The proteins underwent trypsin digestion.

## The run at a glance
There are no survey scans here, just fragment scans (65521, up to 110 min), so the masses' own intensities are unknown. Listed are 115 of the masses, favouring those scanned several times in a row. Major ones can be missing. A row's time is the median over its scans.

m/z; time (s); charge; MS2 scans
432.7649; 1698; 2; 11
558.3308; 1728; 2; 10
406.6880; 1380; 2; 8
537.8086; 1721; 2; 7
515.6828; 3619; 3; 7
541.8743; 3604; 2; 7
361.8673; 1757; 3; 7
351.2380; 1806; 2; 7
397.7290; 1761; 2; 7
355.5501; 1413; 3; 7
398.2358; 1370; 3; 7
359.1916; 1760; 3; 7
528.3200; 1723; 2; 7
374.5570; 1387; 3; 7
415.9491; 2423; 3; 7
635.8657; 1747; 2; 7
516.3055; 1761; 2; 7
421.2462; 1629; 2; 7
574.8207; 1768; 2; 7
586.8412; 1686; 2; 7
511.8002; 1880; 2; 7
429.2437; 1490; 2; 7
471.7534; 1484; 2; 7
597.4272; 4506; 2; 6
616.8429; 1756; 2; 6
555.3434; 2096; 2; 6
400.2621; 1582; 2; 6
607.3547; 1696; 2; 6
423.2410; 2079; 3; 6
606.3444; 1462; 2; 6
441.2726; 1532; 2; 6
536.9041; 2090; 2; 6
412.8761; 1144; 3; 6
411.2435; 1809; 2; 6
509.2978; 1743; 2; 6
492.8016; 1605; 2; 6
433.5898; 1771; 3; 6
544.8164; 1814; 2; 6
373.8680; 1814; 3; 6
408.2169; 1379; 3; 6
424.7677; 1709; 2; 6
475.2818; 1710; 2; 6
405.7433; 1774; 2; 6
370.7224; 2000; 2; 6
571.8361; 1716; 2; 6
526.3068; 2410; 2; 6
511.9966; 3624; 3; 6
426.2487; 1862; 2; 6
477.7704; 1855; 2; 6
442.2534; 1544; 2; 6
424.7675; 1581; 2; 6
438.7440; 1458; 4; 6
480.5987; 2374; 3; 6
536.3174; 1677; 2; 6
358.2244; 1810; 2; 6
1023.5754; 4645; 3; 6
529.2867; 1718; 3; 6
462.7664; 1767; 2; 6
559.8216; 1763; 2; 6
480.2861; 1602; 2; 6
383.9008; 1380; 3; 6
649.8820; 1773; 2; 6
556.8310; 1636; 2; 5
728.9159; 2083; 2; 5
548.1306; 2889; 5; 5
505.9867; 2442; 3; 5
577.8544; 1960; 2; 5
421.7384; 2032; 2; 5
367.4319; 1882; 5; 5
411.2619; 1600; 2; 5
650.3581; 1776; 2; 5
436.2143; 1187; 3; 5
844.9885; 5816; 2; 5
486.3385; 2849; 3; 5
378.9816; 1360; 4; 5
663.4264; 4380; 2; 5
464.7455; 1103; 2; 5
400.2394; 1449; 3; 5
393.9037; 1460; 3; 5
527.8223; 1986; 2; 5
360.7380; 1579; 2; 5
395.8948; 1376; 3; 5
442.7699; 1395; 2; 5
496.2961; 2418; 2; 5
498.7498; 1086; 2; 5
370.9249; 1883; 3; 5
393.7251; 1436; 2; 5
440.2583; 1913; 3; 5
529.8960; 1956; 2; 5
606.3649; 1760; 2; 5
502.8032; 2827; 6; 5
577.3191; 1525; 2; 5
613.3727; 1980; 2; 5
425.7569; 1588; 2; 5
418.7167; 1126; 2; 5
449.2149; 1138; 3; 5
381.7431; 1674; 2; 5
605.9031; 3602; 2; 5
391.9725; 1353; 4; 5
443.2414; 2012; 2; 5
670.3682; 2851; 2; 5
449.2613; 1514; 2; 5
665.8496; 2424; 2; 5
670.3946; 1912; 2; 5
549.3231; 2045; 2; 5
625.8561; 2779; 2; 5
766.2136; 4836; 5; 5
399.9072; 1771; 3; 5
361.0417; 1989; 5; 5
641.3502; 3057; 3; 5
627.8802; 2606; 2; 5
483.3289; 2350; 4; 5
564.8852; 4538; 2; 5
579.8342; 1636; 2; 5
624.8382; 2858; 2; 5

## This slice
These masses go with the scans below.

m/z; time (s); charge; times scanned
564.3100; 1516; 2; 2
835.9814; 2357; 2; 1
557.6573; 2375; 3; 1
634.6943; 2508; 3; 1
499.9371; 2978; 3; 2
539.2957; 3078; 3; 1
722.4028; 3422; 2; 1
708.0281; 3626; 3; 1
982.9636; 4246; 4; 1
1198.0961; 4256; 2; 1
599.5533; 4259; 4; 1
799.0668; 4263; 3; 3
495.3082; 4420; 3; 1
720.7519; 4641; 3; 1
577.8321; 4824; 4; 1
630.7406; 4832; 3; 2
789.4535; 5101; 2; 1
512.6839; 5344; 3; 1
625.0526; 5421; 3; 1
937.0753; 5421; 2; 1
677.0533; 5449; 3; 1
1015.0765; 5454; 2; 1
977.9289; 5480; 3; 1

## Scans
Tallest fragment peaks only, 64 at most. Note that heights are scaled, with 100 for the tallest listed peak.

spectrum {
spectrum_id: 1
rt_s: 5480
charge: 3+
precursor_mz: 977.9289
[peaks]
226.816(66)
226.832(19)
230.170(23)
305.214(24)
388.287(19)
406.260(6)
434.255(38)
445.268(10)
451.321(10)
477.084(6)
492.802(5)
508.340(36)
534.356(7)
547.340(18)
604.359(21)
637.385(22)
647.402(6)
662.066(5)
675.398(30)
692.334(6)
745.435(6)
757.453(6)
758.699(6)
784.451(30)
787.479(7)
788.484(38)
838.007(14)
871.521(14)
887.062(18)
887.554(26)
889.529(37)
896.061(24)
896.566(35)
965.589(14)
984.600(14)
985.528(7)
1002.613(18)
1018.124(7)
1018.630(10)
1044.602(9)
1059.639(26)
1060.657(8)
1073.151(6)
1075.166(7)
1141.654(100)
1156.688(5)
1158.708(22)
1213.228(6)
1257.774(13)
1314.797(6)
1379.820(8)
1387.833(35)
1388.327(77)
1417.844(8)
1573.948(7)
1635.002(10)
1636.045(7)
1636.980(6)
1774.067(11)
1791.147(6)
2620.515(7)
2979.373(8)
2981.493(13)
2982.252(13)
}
Fragment ions: 305.214 intact tag, 406.260 a1, 434.255 b1, 451.321 y1, 508.340 y2, 534.356 int(TK[TMTpro]), 547.340 b2, 604.359 b3, 637.385 y3, 647.402 a4, 675.398 b4, 784.451 y4, 787.479 y8++, 788.484 b5, 838.007 y9++, 871.521 b6-H2O, 887.062 b12-H2O++, 889.529 b6, 896.061 b12++, 896.566 b12++ iso1, 965.589 y12++, 984.600 b7-H2O, 1002.613 b7, 1018.124 b14++, 1018.630 b14++ iso1, 1044.602 y6, 1059.639 b8, 1141.654 y7, 1158.708 b9, 1257.774 b10, 1573.948 y8, 1774.067 y10
Peptide candidates:
* [TMTpro]-ELGALTIGVVTK[TMTpro]PFLFEGK[TMTpro] - 99%

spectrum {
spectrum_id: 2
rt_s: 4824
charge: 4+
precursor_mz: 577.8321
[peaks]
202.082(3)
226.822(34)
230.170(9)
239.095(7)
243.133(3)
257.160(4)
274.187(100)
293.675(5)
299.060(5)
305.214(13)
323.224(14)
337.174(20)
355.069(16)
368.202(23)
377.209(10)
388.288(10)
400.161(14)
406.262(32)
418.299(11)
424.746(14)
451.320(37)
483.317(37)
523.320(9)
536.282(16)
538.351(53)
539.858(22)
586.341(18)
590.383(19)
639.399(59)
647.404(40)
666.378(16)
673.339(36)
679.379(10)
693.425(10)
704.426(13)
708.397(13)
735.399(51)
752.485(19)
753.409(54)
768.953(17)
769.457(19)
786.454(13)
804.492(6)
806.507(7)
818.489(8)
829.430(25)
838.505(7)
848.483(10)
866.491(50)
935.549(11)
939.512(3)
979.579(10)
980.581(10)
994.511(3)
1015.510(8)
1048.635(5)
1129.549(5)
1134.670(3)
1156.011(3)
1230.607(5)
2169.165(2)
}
Fragment ions: 257.160 y2-NH3, 274.187 y2, 305.214 intact tag, 337.174 y5++, 400.161 int(HFD), 418.299 b1, 483.317 b3++, 536.282 y4, 539.858 b4++, 590.383 b5++, 647.404 b6++, 673.339 y5, 768.953 b8++, 769.457 b8++ iso1, 818.489 b9++, 829.430 y7, 1015.510 y8, 1129.549 y9, 1230.607 y10
Peptide candidates:
* [TMTpro]-IK[TMTpro]DLTNWGVHFDVR - 99%
Probable second peptide in the scan: [TMTpro]-TPYSILLTSK[TMTpro] (3+), giving 451.320 y1, 538.351 y2, 639.399 y3, 666.378 b3, 752.485 y4, 753.409 b4, 866.491 b5, 979.579 b6

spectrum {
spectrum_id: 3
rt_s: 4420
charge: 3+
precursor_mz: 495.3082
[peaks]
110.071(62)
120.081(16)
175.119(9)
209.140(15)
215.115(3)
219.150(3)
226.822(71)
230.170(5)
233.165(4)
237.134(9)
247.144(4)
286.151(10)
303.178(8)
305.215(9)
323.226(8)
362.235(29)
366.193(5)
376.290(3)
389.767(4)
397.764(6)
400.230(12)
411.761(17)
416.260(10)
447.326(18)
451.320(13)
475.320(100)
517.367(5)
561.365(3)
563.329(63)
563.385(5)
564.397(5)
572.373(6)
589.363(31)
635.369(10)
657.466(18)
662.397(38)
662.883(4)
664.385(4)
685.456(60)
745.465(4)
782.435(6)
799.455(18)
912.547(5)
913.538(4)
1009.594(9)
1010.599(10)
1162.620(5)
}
Fragment ions: 110.071 imm(H), 120.081 imm(F), 175.119 y1, 209.140 int(HV-CO), 215.115 y2-NH3, 219.150 int(VF-CO), 237.134 int(HV), 247.144 int(VF), 286.151 y3-NH3, 303.178 y3, 305.215 intact tag, 362.235 b1, 400.230 y7++, 411.761 b5++, 416.260 y4, 447.326 a2, 475.320 b2, 563.329 y5, 572.373 b3, 657.466 a4, 662.397 y6, 685.456 b4, 782.435 y7-NH3, 799.455 y7, 912.547 y8, 1009.594 y9, 1010.599 y9 iso1
Peptide candidates:
* [TMTpro]-GIPIHVFIAGR - 99%

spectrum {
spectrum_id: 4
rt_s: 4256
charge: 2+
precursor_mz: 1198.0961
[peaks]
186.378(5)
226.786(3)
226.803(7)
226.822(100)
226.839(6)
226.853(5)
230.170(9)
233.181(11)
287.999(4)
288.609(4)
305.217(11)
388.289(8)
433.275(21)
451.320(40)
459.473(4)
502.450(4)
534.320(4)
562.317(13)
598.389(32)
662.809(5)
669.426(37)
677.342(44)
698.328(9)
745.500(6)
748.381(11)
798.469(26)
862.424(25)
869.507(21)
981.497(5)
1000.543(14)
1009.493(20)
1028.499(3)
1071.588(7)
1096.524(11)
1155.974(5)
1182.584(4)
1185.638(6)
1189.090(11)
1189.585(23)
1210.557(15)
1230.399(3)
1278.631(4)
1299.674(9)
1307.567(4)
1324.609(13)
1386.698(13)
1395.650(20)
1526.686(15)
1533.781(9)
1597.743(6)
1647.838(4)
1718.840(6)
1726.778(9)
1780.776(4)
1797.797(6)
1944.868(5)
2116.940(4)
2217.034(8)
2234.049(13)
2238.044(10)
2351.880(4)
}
Fragment ions: 305.217 intact tag, 433.275 b1, 451.320 y1, 534.320 a2, 562.317 b2, 598.389 y2, 669.426 y3, 677.342 b3, 748.381 b4, 798.469 y4, 862.424 b5, 869.507 y5, 981.497 a6, 1000.543 y6, 1009.493 b6, 1071.588 y7, 1096.524 b7, 1185.638 y8, 1189.090 prec-H2O++, 1189.585 prec-NH3++, 1210.557 b8, 1299.674 y9, 1307.567 b9-NH3, 1324.609 b9, 1386.698 y10, 1395.650 b10, 1526.686 b11, 1533.781 y11, 1597.743 b12, 1647.838 y12, 1718.840 y13, 1726.778 b13, 1780.776 b14-NH3, 1797.797 b14, 1944.868 b15
Peptide candidates:
* [TMTpro]-QEDANFSNNAMAEAFK[TMTpro] - 99%

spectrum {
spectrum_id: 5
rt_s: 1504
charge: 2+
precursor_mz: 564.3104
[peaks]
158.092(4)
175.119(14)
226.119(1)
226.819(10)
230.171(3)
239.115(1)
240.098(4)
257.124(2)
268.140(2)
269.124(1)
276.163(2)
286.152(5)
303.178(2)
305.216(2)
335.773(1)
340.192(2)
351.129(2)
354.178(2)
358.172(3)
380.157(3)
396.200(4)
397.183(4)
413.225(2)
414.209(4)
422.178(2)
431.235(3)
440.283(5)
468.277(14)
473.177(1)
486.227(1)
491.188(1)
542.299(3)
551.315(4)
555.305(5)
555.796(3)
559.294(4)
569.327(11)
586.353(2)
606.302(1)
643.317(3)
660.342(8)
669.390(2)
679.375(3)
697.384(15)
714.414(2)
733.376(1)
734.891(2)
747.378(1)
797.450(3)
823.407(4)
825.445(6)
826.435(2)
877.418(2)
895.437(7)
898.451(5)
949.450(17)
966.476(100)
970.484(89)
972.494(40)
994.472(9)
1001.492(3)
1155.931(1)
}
Fragment ions: 158.092 y1-NH3, 175.119 y1, 257.124 int(QAG), 286.152 y3-NH3, 303.178 y3, 305.216 intact tag, 358.172 int(TQQ), 413.225 y4-H2O, 414.209 y4-NH3, 431.235 y4, 440.283 a1, 468.277 b1, 551.315 b2-H2O, 555.305 prec-H2O++, 555.796 prec-NH3++, 559.294 y5, 569.327 b2, 643.317 y6-NH3, 660.342 y6, 669.390 a3, 679.375 b3-H2O, 697.384 b3, 797.450 a4, 825.445 b4
Peptide candidates:
* [TMTpro]-YTQQAGR - 70%

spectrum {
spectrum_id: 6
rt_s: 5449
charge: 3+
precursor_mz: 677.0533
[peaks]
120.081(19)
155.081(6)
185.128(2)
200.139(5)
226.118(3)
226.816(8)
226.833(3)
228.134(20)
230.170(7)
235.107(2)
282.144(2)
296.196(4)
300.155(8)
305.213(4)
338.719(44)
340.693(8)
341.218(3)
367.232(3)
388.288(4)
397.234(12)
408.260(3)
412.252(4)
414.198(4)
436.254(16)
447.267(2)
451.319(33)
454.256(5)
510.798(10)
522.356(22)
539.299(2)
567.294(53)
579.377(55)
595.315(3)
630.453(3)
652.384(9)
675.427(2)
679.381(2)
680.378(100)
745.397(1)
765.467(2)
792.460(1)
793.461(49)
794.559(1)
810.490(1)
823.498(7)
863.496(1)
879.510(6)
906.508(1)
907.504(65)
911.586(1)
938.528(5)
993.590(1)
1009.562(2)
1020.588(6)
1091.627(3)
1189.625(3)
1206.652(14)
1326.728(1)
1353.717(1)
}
Fragment ions: 120.081 imm(F), 155.081 int(PG), 185.128 int(LA), 200.139 int(LN-CO), 226.118 int(PGA), 228.134 int(LN), 300.155 int(LAD), 305.213 intact tag, 338.719 y4++, 341.218 int(ILN), 408.260 a1, 412.252 y5++, 414.198 int(NLAD), 436.254 b1, 451.319 y1, 522.356 y2, 539.299 a2, 567.294 b2, 579.377 y3, 652.384 a3, 680.378 b3, 765.467 a4, 793.461 b4, 823.498 y5, 879.510 a5, 907.504 b5, 938.528 y6, 1009.562 y7, 1020.588 b6, 1091.627 b7, 1189.625 b8-NH3, 1206.652 b8, 1353.717 b9
Peptide candidates:
* [TMTpro]-MMILNLADFPGAK[TMTpro] - 99%

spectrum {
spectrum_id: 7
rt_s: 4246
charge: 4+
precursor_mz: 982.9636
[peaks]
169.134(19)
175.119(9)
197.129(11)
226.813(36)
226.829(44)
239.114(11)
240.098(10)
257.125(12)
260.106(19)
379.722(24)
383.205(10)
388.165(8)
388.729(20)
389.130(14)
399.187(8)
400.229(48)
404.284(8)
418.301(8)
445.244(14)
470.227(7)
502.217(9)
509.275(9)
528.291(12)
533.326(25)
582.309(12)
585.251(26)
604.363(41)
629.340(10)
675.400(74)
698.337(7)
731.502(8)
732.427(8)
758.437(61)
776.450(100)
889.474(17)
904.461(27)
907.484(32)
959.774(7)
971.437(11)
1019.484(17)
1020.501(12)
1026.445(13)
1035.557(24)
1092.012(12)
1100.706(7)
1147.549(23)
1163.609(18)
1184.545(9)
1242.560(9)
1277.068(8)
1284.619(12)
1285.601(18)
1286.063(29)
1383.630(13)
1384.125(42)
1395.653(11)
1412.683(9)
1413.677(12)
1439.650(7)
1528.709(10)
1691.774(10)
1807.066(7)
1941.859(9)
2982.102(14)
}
Fragment ions: 169.134 int(PV-CO), 175.119 y1, 197.129 int(PV), 257.125 int(QQ), 260.106 int(MQ), 383.205 y3-NH3, 388.165 int(MQQ), 389.130 int(SDAD), 399.187 int(PVSD), 400.229 y3, 418.301 b1, 470.227 int(PVSDA), 528.291 y4, 533.326 b2, 585.251 int(PVSDAD), 604.363 b3, 629.340 y5, 675.400 b4, 698.337 y11-NH3++, 758.437 b5-H2O, 776.450 b5, 889.474 b6-H2O, 904.461 y7, 907.484 b6, 1019.484 y8, 1026.445 y16-NH3++, 1035.557 b7, 1147.549 y9, 1163.609 b8, 1184.545 y19++, 1277.068 y21-NH3++, 1284.619 y10, 1383.630 y23++, 1395.653 y11-NH3, 1412.683 y11, 1413.677 y11 iso1
Peptide candidates:
* [TMTpro]-LDAATMQQPVSDADIQSYYDQHQDQFTQPQR - 50%
* [TMTpro]-LDAATMQQPVSDADLQSYYDQHQDQFTQPQR - 50%

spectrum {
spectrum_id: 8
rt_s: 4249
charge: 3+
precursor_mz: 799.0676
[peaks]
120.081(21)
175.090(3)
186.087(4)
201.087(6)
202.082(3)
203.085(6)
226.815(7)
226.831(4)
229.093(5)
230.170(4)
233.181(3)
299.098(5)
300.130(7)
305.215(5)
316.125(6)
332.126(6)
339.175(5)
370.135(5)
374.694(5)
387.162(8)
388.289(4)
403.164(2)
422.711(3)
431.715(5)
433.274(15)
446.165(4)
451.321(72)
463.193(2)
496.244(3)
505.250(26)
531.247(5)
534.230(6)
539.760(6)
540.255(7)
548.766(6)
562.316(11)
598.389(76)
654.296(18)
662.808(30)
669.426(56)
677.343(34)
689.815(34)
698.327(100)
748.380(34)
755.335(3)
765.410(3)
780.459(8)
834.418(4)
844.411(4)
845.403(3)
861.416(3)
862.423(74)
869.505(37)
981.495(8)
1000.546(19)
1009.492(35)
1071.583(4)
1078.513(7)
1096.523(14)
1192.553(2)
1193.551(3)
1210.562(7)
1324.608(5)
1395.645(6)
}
Same neutral mass as scan 4, at another charge and at about the same time. Recurring here: that scan's b9, b10, y1, y2, y3, y5, y6 and y7.
Fragment ions: 120.081 imm(F), 175.090 int(AM-CO), 186.087 int(AN), 201.087 int(AE), 202.082 int(SN), 203.085 int(AM), 229.093 int(NN), 300.130 int(NNA), 305.215 intact tag, 316.125 int(SNN), 332.126 int(MAE), 387.162 int(SNNA), 403.164 int(AMAE), 433.274 b1, 451.321 y1, 463.193 int(NFSN), 562.316 b2, 598.389 y2, 669.426 y3, 677.343 b3, 748.380 b4, 780.459 y4-H2O, 844.411 b5-H2O, 845.403 b5-NH3, 862.423 b5, 869.505 y5, 981.495 a6, 1000.546 y6, 1009.492 b6, 1071.583 y7, 1078.513 b7-H2O, 1096.523 b7, 1192.553 b8-H2O, 1193.551 b8-NH3, 1210.562 b8, 1324.608 b9, 1395.645 b10
Peptide candidates:
* [TMTpro]-QEDANFSNNAMAEAFK[TMTpro] - 99%

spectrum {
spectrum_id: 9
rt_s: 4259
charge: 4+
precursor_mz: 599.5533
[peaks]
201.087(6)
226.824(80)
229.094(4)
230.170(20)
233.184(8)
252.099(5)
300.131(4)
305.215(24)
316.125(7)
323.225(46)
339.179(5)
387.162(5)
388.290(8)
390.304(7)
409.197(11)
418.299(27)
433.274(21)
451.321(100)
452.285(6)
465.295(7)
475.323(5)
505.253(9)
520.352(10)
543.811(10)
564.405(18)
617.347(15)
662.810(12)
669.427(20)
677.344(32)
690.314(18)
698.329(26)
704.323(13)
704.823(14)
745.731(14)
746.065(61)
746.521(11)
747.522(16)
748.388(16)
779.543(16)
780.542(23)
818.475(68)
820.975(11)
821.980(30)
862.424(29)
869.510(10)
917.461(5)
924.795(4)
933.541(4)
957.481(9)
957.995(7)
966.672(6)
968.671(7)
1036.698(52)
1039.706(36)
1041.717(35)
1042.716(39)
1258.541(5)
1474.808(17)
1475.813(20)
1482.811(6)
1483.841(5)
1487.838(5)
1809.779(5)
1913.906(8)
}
Same neutral mass as scan 8, at another charge and at about the same time. Shared peaks include scan 8's b1, b3, b4, b5, y1, y3 and y5.
Fragment ions: 305.215 intact tag, 433.274 b1, 451.321 y1, 669.427 y3, 677.344 b3, 748.388 b4, 862.424 b5, 869.510 y5
Peptide candidates:
* [TMTpro]-QEDANFSNNAMAEAFK[TMTpro] - 90%

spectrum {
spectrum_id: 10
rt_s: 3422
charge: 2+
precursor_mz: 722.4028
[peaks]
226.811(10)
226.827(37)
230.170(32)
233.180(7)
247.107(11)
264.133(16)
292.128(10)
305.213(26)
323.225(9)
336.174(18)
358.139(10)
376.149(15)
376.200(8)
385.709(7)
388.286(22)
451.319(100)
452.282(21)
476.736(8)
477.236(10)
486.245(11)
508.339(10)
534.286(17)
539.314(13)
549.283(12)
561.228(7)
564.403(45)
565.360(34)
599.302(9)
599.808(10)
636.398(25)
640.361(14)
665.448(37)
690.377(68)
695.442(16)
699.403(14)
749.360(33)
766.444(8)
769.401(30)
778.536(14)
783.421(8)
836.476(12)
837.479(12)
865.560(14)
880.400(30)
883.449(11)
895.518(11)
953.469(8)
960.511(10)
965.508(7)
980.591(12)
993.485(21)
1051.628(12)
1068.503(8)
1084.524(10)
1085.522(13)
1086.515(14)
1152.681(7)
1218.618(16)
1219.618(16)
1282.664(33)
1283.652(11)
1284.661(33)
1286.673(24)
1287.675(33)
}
Fragment ions: 264.133 a2, 292.128 b2, 305.213 intact tag, 376.149 b3-NH3, 451.319 y1, 561.228 b5-H2O, 564.403 y2, 665.448 y3, 778.536 y4, 865.560 y5, 880.400 b8, 980.591 y6, 993.485 b9, 1051.628 y7, 1152.681 y8
Peptide candidates:
* QYTADSLTLK[TMTpro] - 99%

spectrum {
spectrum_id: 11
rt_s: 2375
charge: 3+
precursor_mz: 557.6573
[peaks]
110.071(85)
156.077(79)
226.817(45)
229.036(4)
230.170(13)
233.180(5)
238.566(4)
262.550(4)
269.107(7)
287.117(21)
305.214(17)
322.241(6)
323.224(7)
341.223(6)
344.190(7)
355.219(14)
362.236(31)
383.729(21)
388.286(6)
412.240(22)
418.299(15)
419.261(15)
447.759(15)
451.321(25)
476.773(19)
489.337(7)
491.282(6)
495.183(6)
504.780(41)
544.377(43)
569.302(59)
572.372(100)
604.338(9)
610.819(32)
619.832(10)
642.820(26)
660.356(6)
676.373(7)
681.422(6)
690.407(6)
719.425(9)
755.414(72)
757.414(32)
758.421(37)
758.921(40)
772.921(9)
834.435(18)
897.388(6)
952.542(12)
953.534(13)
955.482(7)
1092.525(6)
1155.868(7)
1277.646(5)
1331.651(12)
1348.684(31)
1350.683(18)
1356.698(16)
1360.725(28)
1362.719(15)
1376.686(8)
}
Fragment ions: 305.214 intact tag, 418.299 b1, 419.261 y4++, 451.321 y1, 476.773 y5++, 489.337 b2, 572.372 b3-H2O, 719.425 b4, 952.542 y5
Peptide candidates:
* [TMTpro]-IATEDRETK[TMTpro] - 99%

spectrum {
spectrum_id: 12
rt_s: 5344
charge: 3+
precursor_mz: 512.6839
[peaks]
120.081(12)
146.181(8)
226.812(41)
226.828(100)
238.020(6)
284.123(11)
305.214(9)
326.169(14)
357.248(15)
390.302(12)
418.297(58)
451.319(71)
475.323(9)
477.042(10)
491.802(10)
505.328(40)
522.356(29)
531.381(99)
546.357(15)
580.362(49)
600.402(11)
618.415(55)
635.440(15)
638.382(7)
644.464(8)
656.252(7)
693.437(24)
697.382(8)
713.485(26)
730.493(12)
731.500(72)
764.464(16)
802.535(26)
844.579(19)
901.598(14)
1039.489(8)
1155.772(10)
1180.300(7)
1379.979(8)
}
Fragment ions: 305.214 intact tag, 390.302 a1, 418.297 b1, 451.319 y1, 505.328 y2-NH3, 522.356 y2, 531.381 b2, 618.415 y3-NH3, 635.440 y3, 644.464 b3, 713.485 b4-H2O, 731.500 b4, 802.535 b5, 901.598 b6
Peptide candidates:
* [TMTpro]-ILLSAVLAK[TMTpro] - 99%

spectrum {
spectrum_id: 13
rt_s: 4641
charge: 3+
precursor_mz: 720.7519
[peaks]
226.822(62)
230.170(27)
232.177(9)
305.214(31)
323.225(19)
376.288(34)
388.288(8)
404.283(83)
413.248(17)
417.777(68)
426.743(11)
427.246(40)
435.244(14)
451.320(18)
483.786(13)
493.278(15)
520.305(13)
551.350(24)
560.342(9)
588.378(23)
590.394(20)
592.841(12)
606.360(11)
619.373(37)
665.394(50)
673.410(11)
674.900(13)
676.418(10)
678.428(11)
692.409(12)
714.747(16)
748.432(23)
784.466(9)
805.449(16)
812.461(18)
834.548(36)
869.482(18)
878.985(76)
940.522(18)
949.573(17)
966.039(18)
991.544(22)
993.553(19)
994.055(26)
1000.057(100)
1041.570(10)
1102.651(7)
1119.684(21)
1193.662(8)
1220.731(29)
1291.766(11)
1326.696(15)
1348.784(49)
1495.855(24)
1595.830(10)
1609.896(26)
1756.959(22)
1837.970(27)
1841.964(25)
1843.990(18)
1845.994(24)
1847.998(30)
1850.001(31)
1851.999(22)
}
Fragment ions: 305.214 intact tag, 376.288 a1, 404.283 b1, 417.777 y4++, 551.350 b2, 560.342 y7++, 590.394 y2-NH3, 665.394 b3, 674.900 y10++, 714.747 prec-H2O+++, 748.432 y11++, 784.466 a4, 805.449 y12++, 812.461 b4, 834.548 y4, 869.482 b5, 878.985 y13++, 940.522 b6, 949.573 y5, 1041.570 b7, 1102.651 y7-NH3, 1119.684 y7, 1193.662 b9-H2O, 1220.731 y8, 1291.766 y9, 1326.696 b10, 1348.784 y10, 1495.855 y11, 1609.896 y12, 1756.959 y13
Peptide candidates:
* [TMTpro]-VFNFGATGIDNIK[TMTpro]R - 99%

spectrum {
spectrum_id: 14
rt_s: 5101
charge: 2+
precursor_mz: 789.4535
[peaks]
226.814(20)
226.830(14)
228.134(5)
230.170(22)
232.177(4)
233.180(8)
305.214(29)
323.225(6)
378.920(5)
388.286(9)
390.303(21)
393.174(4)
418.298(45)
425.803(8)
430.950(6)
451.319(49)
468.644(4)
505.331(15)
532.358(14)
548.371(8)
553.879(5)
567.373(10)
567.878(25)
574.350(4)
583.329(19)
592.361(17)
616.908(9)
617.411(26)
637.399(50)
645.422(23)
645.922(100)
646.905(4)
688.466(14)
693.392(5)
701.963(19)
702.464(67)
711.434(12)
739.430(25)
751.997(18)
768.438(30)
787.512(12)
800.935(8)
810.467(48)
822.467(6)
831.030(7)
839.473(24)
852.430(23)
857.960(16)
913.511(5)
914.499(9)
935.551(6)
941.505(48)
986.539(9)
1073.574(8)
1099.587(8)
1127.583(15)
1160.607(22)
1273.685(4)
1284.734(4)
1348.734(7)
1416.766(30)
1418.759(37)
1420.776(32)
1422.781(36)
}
Fragment ions: 305.214 intact tag, 390.303 a1, 393.174 int(SSFA), 418.298 b1, 451.319 y1, 505.331 b2, 574.350 b3-H2O, 592.361 b3, 637.399 y2, 711.434 a4, 739.430 b4, 768.438 y3, 810.467 b5, 839.473 y4, 913.511 a6, 941.505 b6, 986.539 y5, 1073.574 y6, 1099.587 a7, 1127.583 b7, 1160.607 y7
Peptide candidates:
* [TMTpro]-LSSFAMWK[TMTpro] - 65%
* [TMTpro]-ISSFAMWK[TMTpro] - 35%

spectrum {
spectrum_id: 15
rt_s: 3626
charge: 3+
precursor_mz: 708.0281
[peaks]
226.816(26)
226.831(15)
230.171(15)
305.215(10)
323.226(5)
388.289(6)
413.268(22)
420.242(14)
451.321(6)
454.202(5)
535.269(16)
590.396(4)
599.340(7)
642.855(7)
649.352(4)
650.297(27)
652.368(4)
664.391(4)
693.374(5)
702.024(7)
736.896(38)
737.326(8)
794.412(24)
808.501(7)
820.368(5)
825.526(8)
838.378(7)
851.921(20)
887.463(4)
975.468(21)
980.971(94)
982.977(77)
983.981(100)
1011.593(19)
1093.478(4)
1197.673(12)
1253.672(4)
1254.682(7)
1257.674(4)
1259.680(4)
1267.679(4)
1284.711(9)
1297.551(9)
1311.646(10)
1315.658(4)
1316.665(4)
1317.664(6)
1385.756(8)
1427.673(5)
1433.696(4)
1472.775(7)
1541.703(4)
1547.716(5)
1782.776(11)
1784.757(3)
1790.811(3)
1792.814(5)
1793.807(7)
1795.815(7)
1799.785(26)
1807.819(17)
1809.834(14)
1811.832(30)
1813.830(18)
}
Fragment ions: 305.215 intact tag, 413.268 y4++, 420.242 b1, 535.269 b2, 590.396 y2-NH3, 599.340 y7++, 642.855 y8++, 650.297 b3, 693.374 y9++, 702.024 prec-H2O+++, 736.896 y10++, 737.326 b4, 794.412 y11++, 808.501 y4-NH3, 820.368 b5-H2O, 825.526 y4, 838.378 b5, 851.921 y12++, 1011.593 y6, 1093.478 b7-H2O, 1197.673 y7, 1267.679 y8-NH3, 1284.711 y8, 1297.551 b9, 1385.756 y9, 1472.775 y10
Peptide candidates:
* [TMTpro]-DDDSTSWGEAFK[TMTpro]R - 99%

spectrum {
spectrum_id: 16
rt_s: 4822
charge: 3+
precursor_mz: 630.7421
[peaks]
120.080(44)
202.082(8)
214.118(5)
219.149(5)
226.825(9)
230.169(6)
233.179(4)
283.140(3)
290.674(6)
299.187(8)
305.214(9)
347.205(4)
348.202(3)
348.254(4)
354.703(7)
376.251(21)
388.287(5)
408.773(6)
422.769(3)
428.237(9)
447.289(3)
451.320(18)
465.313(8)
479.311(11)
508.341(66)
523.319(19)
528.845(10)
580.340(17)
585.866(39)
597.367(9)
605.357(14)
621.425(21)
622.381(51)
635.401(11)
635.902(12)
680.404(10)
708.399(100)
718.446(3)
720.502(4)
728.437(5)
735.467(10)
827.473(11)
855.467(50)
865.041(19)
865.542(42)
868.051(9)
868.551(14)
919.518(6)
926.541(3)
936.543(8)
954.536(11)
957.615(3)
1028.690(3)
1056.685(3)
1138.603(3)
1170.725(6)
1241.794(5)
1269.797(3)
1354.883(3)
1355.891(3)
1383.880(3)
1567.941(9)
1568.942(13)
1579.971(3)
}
Fragment ions: 305.214 intact tag, 422.769 b5++, 451.320 y1, 479.311 b6++, 508.341 y2, 528.845 b7++, 585.866 b8++, 621.425 y3, 635.401 b9++, 635.902 b9++ iso1, 728.437 b4-NH3, 957.615 b6, 1028.690 a7, 1056.685 b7, 1170.725 b8, 1241.794 a9, 1269.797 b9
Peptide candidates:
* [TMTpro]-GRLNVLVNVLGK[TMTpro] - 99%
Probable second peptide in the scan: [TMTpro]-AFGQFVNSLNGK[TMTpro] (3+), giving 523.319 b2, 580.340 b3, 622.381 y3, 708.399 b4, 735.467 y4, 855.467 b5, 936.543 y6, 954.536 b6

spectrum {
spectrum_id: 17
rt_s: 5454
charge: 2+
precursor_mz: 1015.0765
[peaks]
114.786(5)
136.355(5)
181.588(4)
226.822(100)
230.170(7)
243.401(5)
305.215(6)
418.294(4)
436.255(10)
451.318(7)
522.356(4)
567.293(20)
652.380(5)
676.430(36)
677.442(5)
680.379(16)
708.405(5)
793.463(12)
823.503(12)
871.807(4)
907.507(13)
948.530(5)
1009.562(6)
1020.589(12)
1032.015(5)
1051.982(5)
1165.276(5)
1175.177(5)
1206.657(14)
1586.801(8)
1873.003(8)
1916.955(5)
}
The same neutral mass as scan 6, at another charge and at about the same time. Recurring here: scan 6's b4, b5, b6, b8, y1, y2, y5 and y7.
Fragment ions: 305.215 intact tag, 436.255 b1, 451.318 y1, 522.356 y2, 567.293 b2, 652.380 a3, 676.430 y4, 680.379 b3, 793.463 b4, 823.503 y5, 907.507 b5, 1009.562 y7, 1020.589 b6, 1206.657 b8
Peptide candidates:
* [TMTpro]-MMILNLADFPGAK[TMTpro] - 99%

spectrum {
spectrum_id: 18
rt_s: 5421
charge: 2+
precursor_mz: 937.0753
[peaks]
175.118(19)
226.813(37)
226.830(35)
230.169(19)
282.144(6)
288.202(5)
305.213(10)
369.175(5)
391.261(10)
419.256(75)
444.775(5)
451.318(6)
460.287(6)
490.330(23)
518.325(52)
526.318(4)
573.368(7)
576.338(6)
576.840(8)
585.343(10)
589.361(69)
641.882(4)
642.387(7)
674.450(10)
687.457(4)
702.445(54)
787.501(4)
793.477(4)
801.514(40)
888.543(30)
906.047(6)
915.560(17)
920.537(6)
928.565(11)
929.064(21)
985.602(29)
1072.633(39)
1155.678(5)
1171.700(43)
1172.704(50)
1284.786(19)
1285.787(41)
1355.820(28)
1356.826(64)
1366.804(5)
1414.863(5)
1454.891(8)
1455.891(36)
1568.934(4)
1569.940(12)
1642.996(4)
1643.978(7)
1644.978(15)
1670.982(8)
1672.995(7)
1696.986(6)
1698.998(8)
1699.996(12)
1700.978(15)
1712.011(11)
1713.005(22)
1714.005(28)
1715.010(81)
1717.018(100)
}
Fragment ions: 175.118 y1, 288.202 y2, 305.213 intact tag, 391.261 a1, 419.256 b1, 444.775 y8++, 460.287 y4, 490.330 a2, 518.325 b2, 573.368 y5, 589.361 b3, 674.450 a4, 702.445 b4, 787.501 y7, 801.514 b5, 888.543 b6, 928.565 prec-NH3++, 929.064 prec-NH3++ iso1, 985.602 b7, 1072.633 y10, 1171.700 y11, 1172.704 y11 iso1, 1284.786 y12, 1355.820 y13, 1454.891 y14
Peptide candidates:
* [TMTpro]-NVAIVSPTTLLATLR - 99%

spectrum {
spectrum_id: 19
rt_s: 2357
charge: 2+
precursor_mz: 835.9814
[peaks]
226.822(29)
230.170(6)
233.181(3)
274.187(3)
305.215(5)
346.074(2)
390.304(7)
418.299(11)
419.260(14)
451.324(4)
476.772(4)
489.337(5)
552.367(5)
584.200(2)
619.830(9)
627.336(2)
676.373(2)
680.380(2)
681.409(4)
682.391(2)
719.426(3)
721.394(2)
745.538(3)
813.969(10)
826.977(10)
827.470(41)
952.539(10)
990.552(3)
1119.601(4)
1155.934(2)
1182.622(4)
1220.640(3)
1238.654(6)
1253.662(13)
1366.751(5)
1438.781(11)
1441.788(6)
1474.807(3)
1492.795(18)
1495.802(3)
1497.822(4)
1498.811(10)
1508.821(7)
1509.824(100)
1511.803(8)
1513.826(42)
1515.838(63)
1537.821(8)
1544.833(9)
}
Same neutral mass as scan 11, at another charge and at about the same time. Recurring here: that scan's b1, b2, b4, y1, y4++, y5 and y5++.
Fragment ions: 305.215 intact tag, 390.304 a1, 418.299 b1, 419.260 y4++, 451.324 y1, 476.772 y5++, 489.337 b2, 552.367 y2, 627.336 y8++, 681.409 y3, 719.426 b4, 826.977 prec-H2O++, 827.470 prec-NH3++, 952.539 y5, 990.552 b6, 1119.601 b7, 1182.622 y7, 1220.640 b8, 1253.662 y8
Peptide candidates:
* [TMTpro]-IATEDRETK[TMTpro] - 99%

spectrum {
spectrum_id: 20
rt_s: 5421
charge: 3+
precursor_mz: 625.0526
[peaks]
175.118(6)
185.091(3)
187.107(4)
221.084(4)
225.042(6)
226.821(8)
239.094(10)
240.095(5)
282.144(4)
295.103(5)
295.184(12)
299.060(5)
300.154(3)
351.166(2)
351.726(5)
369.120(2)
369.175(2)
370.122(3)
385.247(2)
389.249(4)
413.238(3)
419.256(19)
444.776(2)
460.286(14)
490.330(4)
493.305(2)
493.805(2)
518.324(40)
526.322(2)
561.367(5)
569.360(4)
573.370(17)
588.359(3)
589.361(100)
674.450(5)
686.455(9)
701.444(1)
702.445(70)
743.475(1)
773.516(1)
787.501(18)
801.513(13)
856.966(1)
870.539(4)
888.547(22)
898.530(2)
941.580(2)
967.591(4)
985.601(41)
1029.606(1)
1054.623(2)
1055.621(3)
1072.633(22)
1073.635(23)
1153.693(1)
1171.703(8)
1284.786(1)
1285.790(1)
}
The same neutral mass as scan 18, at another charge and at about the same time. The peaks in common include that scan's y1, y4, y5, y7, y8++, y10, y11 and y12.
Fragment ions: 175.118 y1, 185.091 int(SP), 187.107 int(VS), 282.144 int(PTT-H2O), 300.154 int(PTT), 385.247 y7-H2O++, 389.249 y3, 413.238 int(PTTL), 419.256 b1, 444.776 y8++, 460.286 y4, 490.330 a2, 493.305 y9++, 493.805 y9++ iso1, 518.324 b2, 526.322 int(PTTLL), 561.367 a3, 573.370 y5, 589.361 b3, 674.450 a4, 686.455 y6, 702.445 b4, 773.516 a5, 787.501 y7, 801.513 b5, 870.539 b6-H2O, 888.547 b6, 967.591 b7-H2O, 985.601 b7, 1054.623 y10-H2O, 1072.633 y10, 1073.635 y10 iso1, 1153.693 y11-H2O, 1171.703 y11, 1284.786 y12, 1285.790 y12 iso1
Peptide candidates:
* [TMTpro]-NVAIVSPTTLLATLR - 99%

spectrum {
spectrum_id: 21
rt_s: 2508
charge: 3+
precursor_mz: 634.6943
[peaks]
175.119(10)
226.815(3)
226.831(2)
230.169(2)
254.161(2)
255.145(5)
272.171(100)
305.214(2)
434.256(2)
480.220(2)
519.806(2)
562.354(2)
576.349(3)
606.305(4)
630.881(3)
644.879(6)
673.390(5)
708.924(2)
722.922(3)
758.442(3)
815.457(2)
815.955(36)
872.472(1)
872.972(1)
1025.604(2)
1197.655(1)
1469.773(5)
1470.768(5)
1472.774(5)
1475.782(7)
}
Fragment ions: 175.119 y1, 254.161 y2-H2O, 255.145 y2-NH3, 272.171 y2, 305.214 intact tag, 434.256 b1, 519.806 b4++, 576.349 b5++, 606.305 b3, 644.879 b6++, 673.390 b7++, 722.922 b8++, 758.442 b9++, 815.955 b10++
Peptide candidates:
* [TMTpro]-EGDK[TMTpro]LHGVADPR - 99%

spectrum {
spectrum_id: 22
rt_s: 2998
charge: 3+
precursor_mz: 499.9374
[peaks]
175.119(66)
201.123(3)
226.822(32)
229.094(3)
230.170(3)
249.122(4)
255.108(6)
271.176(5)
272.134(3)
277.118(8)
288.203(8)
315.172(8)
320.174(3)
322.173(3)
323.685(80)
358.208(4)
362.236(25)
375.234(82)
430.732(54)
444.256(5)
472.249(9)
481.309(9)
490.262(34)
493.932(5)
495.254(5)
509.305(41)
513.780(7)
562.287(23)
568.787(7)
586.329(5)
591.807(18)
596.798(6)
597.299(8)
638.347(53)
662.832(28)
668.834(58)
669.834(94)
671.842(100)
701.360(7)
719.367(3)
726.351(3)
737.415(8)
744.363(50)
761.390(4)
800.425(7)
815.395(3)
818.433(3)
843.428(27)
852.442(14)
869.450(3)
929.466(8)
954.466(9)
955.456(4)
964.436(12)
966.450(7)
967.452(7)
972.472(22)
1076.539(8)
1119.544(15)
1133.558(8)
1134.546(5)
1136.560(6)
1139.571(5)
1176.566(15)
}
Fragment ions: 175.119 y1, 201.123 int(SL), 249.122 int(FE-CO), 271.176 y2-NH3, 272.134 int(DR), 277.118 int(FE), 288.203 y2, 315.172 y5-NH3++, 323.685 y5++, 358.208 y3-NH3, 362.236 b1, 375.234 y3, 430.732 y7++, 472.249 y4-H2O, 481.309 a2, 490.262 y4, 493.932 prec-H2O+++, 495.254 y8++, 509.305 b2, 562.287 b7++, 568.787 y9++, 596.798 b8-H2O++, 597.299 b8-H2O++ iso1, 638.347 b3, 737.415 b4, 744.363 y6-NH3, 761.390 y6, 843.428 y7-NH3, 852.442 b5, 972.472 y8-NH3, 1119.544 y9-NH3, 1136.560 y9
Peptide candidates:
* [TMTpro]-GFEVDRDSLR - 99%

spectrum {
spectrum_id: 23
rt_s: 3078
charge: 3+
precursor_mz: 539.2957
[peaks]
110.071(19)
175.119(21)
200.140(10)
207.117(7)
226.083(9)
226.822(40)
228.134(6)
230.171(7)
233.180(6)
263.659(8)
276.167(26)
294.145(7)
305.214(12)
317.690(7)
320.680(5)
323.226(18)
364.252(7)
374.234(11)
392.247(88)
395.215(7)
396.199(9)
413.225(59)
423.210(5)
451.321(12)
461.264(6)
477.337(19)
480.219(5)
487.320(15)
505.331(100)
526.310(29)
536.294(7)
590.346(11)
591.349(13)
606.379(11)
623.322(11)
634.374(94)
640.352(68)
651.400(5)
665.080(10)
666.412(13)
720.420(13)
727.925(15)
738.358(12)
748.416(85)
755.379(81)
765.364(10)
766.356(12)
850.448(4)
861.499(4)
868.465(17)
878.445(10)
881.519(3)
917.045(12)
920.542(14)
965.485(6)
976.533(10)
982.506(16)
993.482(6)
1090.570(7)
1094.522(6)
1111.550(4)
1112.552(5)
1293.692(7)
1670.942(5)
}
Fragment ions: 110.071 imm(H), 175.119 y1, 200.140 int(NL-CO), 207.117 y3++, 228.134 int(NL), 263.659 y4++, 276.167 y2, 305.214 intact tag, 320.680 y5++, 364.252 a1, 392.247 b1, 395.215 y3-H2O, 396.199 y3-NH3, 413.225 y3, 477.337 a2, 480.219 int(DNLH), 487.320 b2-H2O, 505.331 b2, 526.310 y4, 606.379 a3, 623.322 y5-NH3, 634.374 b3, 640.352 y5, 720.420 a4, 738.358 y6-NH3, 748.416 b4, 755.379 y6, 850.448 y7-H2O, 861.499 b5, 868.465 y7, 965.485 y8-NH3, 976.533 b6, 982.506 y8, 1090.570 b7, 1094.522 y9-NH3, 1111.550 y9, 1112.552 y9 iso1
Peptide candidates:
* [TMTpro]-SIENLDNLHTR - 99%

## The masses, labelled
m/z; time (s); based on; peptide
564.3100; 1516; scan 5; [TMTpro]-YTQQAGR (uncertain)
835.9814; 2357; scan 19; [TMTpro]-IATEDRETK[TMTpro]
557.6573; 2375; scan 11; [TMTpro]-IATEDRETK[TMTpro]
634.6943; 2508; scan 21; [TMTpro]-EGDK[TMTpro]LHGVADPR
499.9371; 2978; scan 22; [TMTpro]-GFEVDRDSLR
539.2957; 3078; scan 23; [TMTpro]-SIENLDNLHTR
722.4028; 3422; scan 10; QYTADSLTLK[TMTpro]
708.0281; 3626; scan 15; [TMTpro]-DDDSTSWGEAFK[TMTpro]R
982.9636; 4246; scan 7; [TMTpro]-LDAATMQQPVSDADIQSYYDQHQDQFTQPQR (I or L uncertain)
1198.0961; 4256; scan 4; [TMTpro]-QEDANFSNNAMAEAFK[TMTpro]
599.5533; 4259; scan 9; [TMTpro]-QEDANFSNNAMAEAFK[TMTpro]
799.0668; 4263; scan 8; [TMTpro]-QEDANFSNNAMAEAFK[TMTpro]
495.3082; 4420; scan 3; [TMTpro]-GIPIHVFIAGR
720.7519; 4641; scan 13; [TMTpro]-VFNFGATGIDNIK[TMTpro]R
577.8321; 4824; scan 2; [TMTpro]-IK[TMTpro]DLTNWGVHFDVR
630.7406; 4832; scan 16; [TMTpro]-GRLNVLVNVLGK[TMTpro]
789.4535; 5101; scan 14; [TMTpro]-LSSFAMWK[TMTpro] (I or L uncertain)
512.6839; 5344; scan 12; [TMTpro]-ILLSAVLAK[TMTpro]
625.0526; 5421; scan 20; [TMTpro]-NVAIVSPTTLLATLR
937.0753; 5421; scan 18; [TMTpro]-NVAIVSPTTLLATLR
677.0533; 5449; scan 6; [TMTpro]-MMILNLADFPGAK[TMTpro]
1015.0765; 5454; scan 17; [TMTpro]-MMILNLADFPGAK[TMTpro]
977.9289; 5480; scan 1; [TMTpro]-ELGALTIGVVTK[TMTpro]PFLFEGK[TMTpro]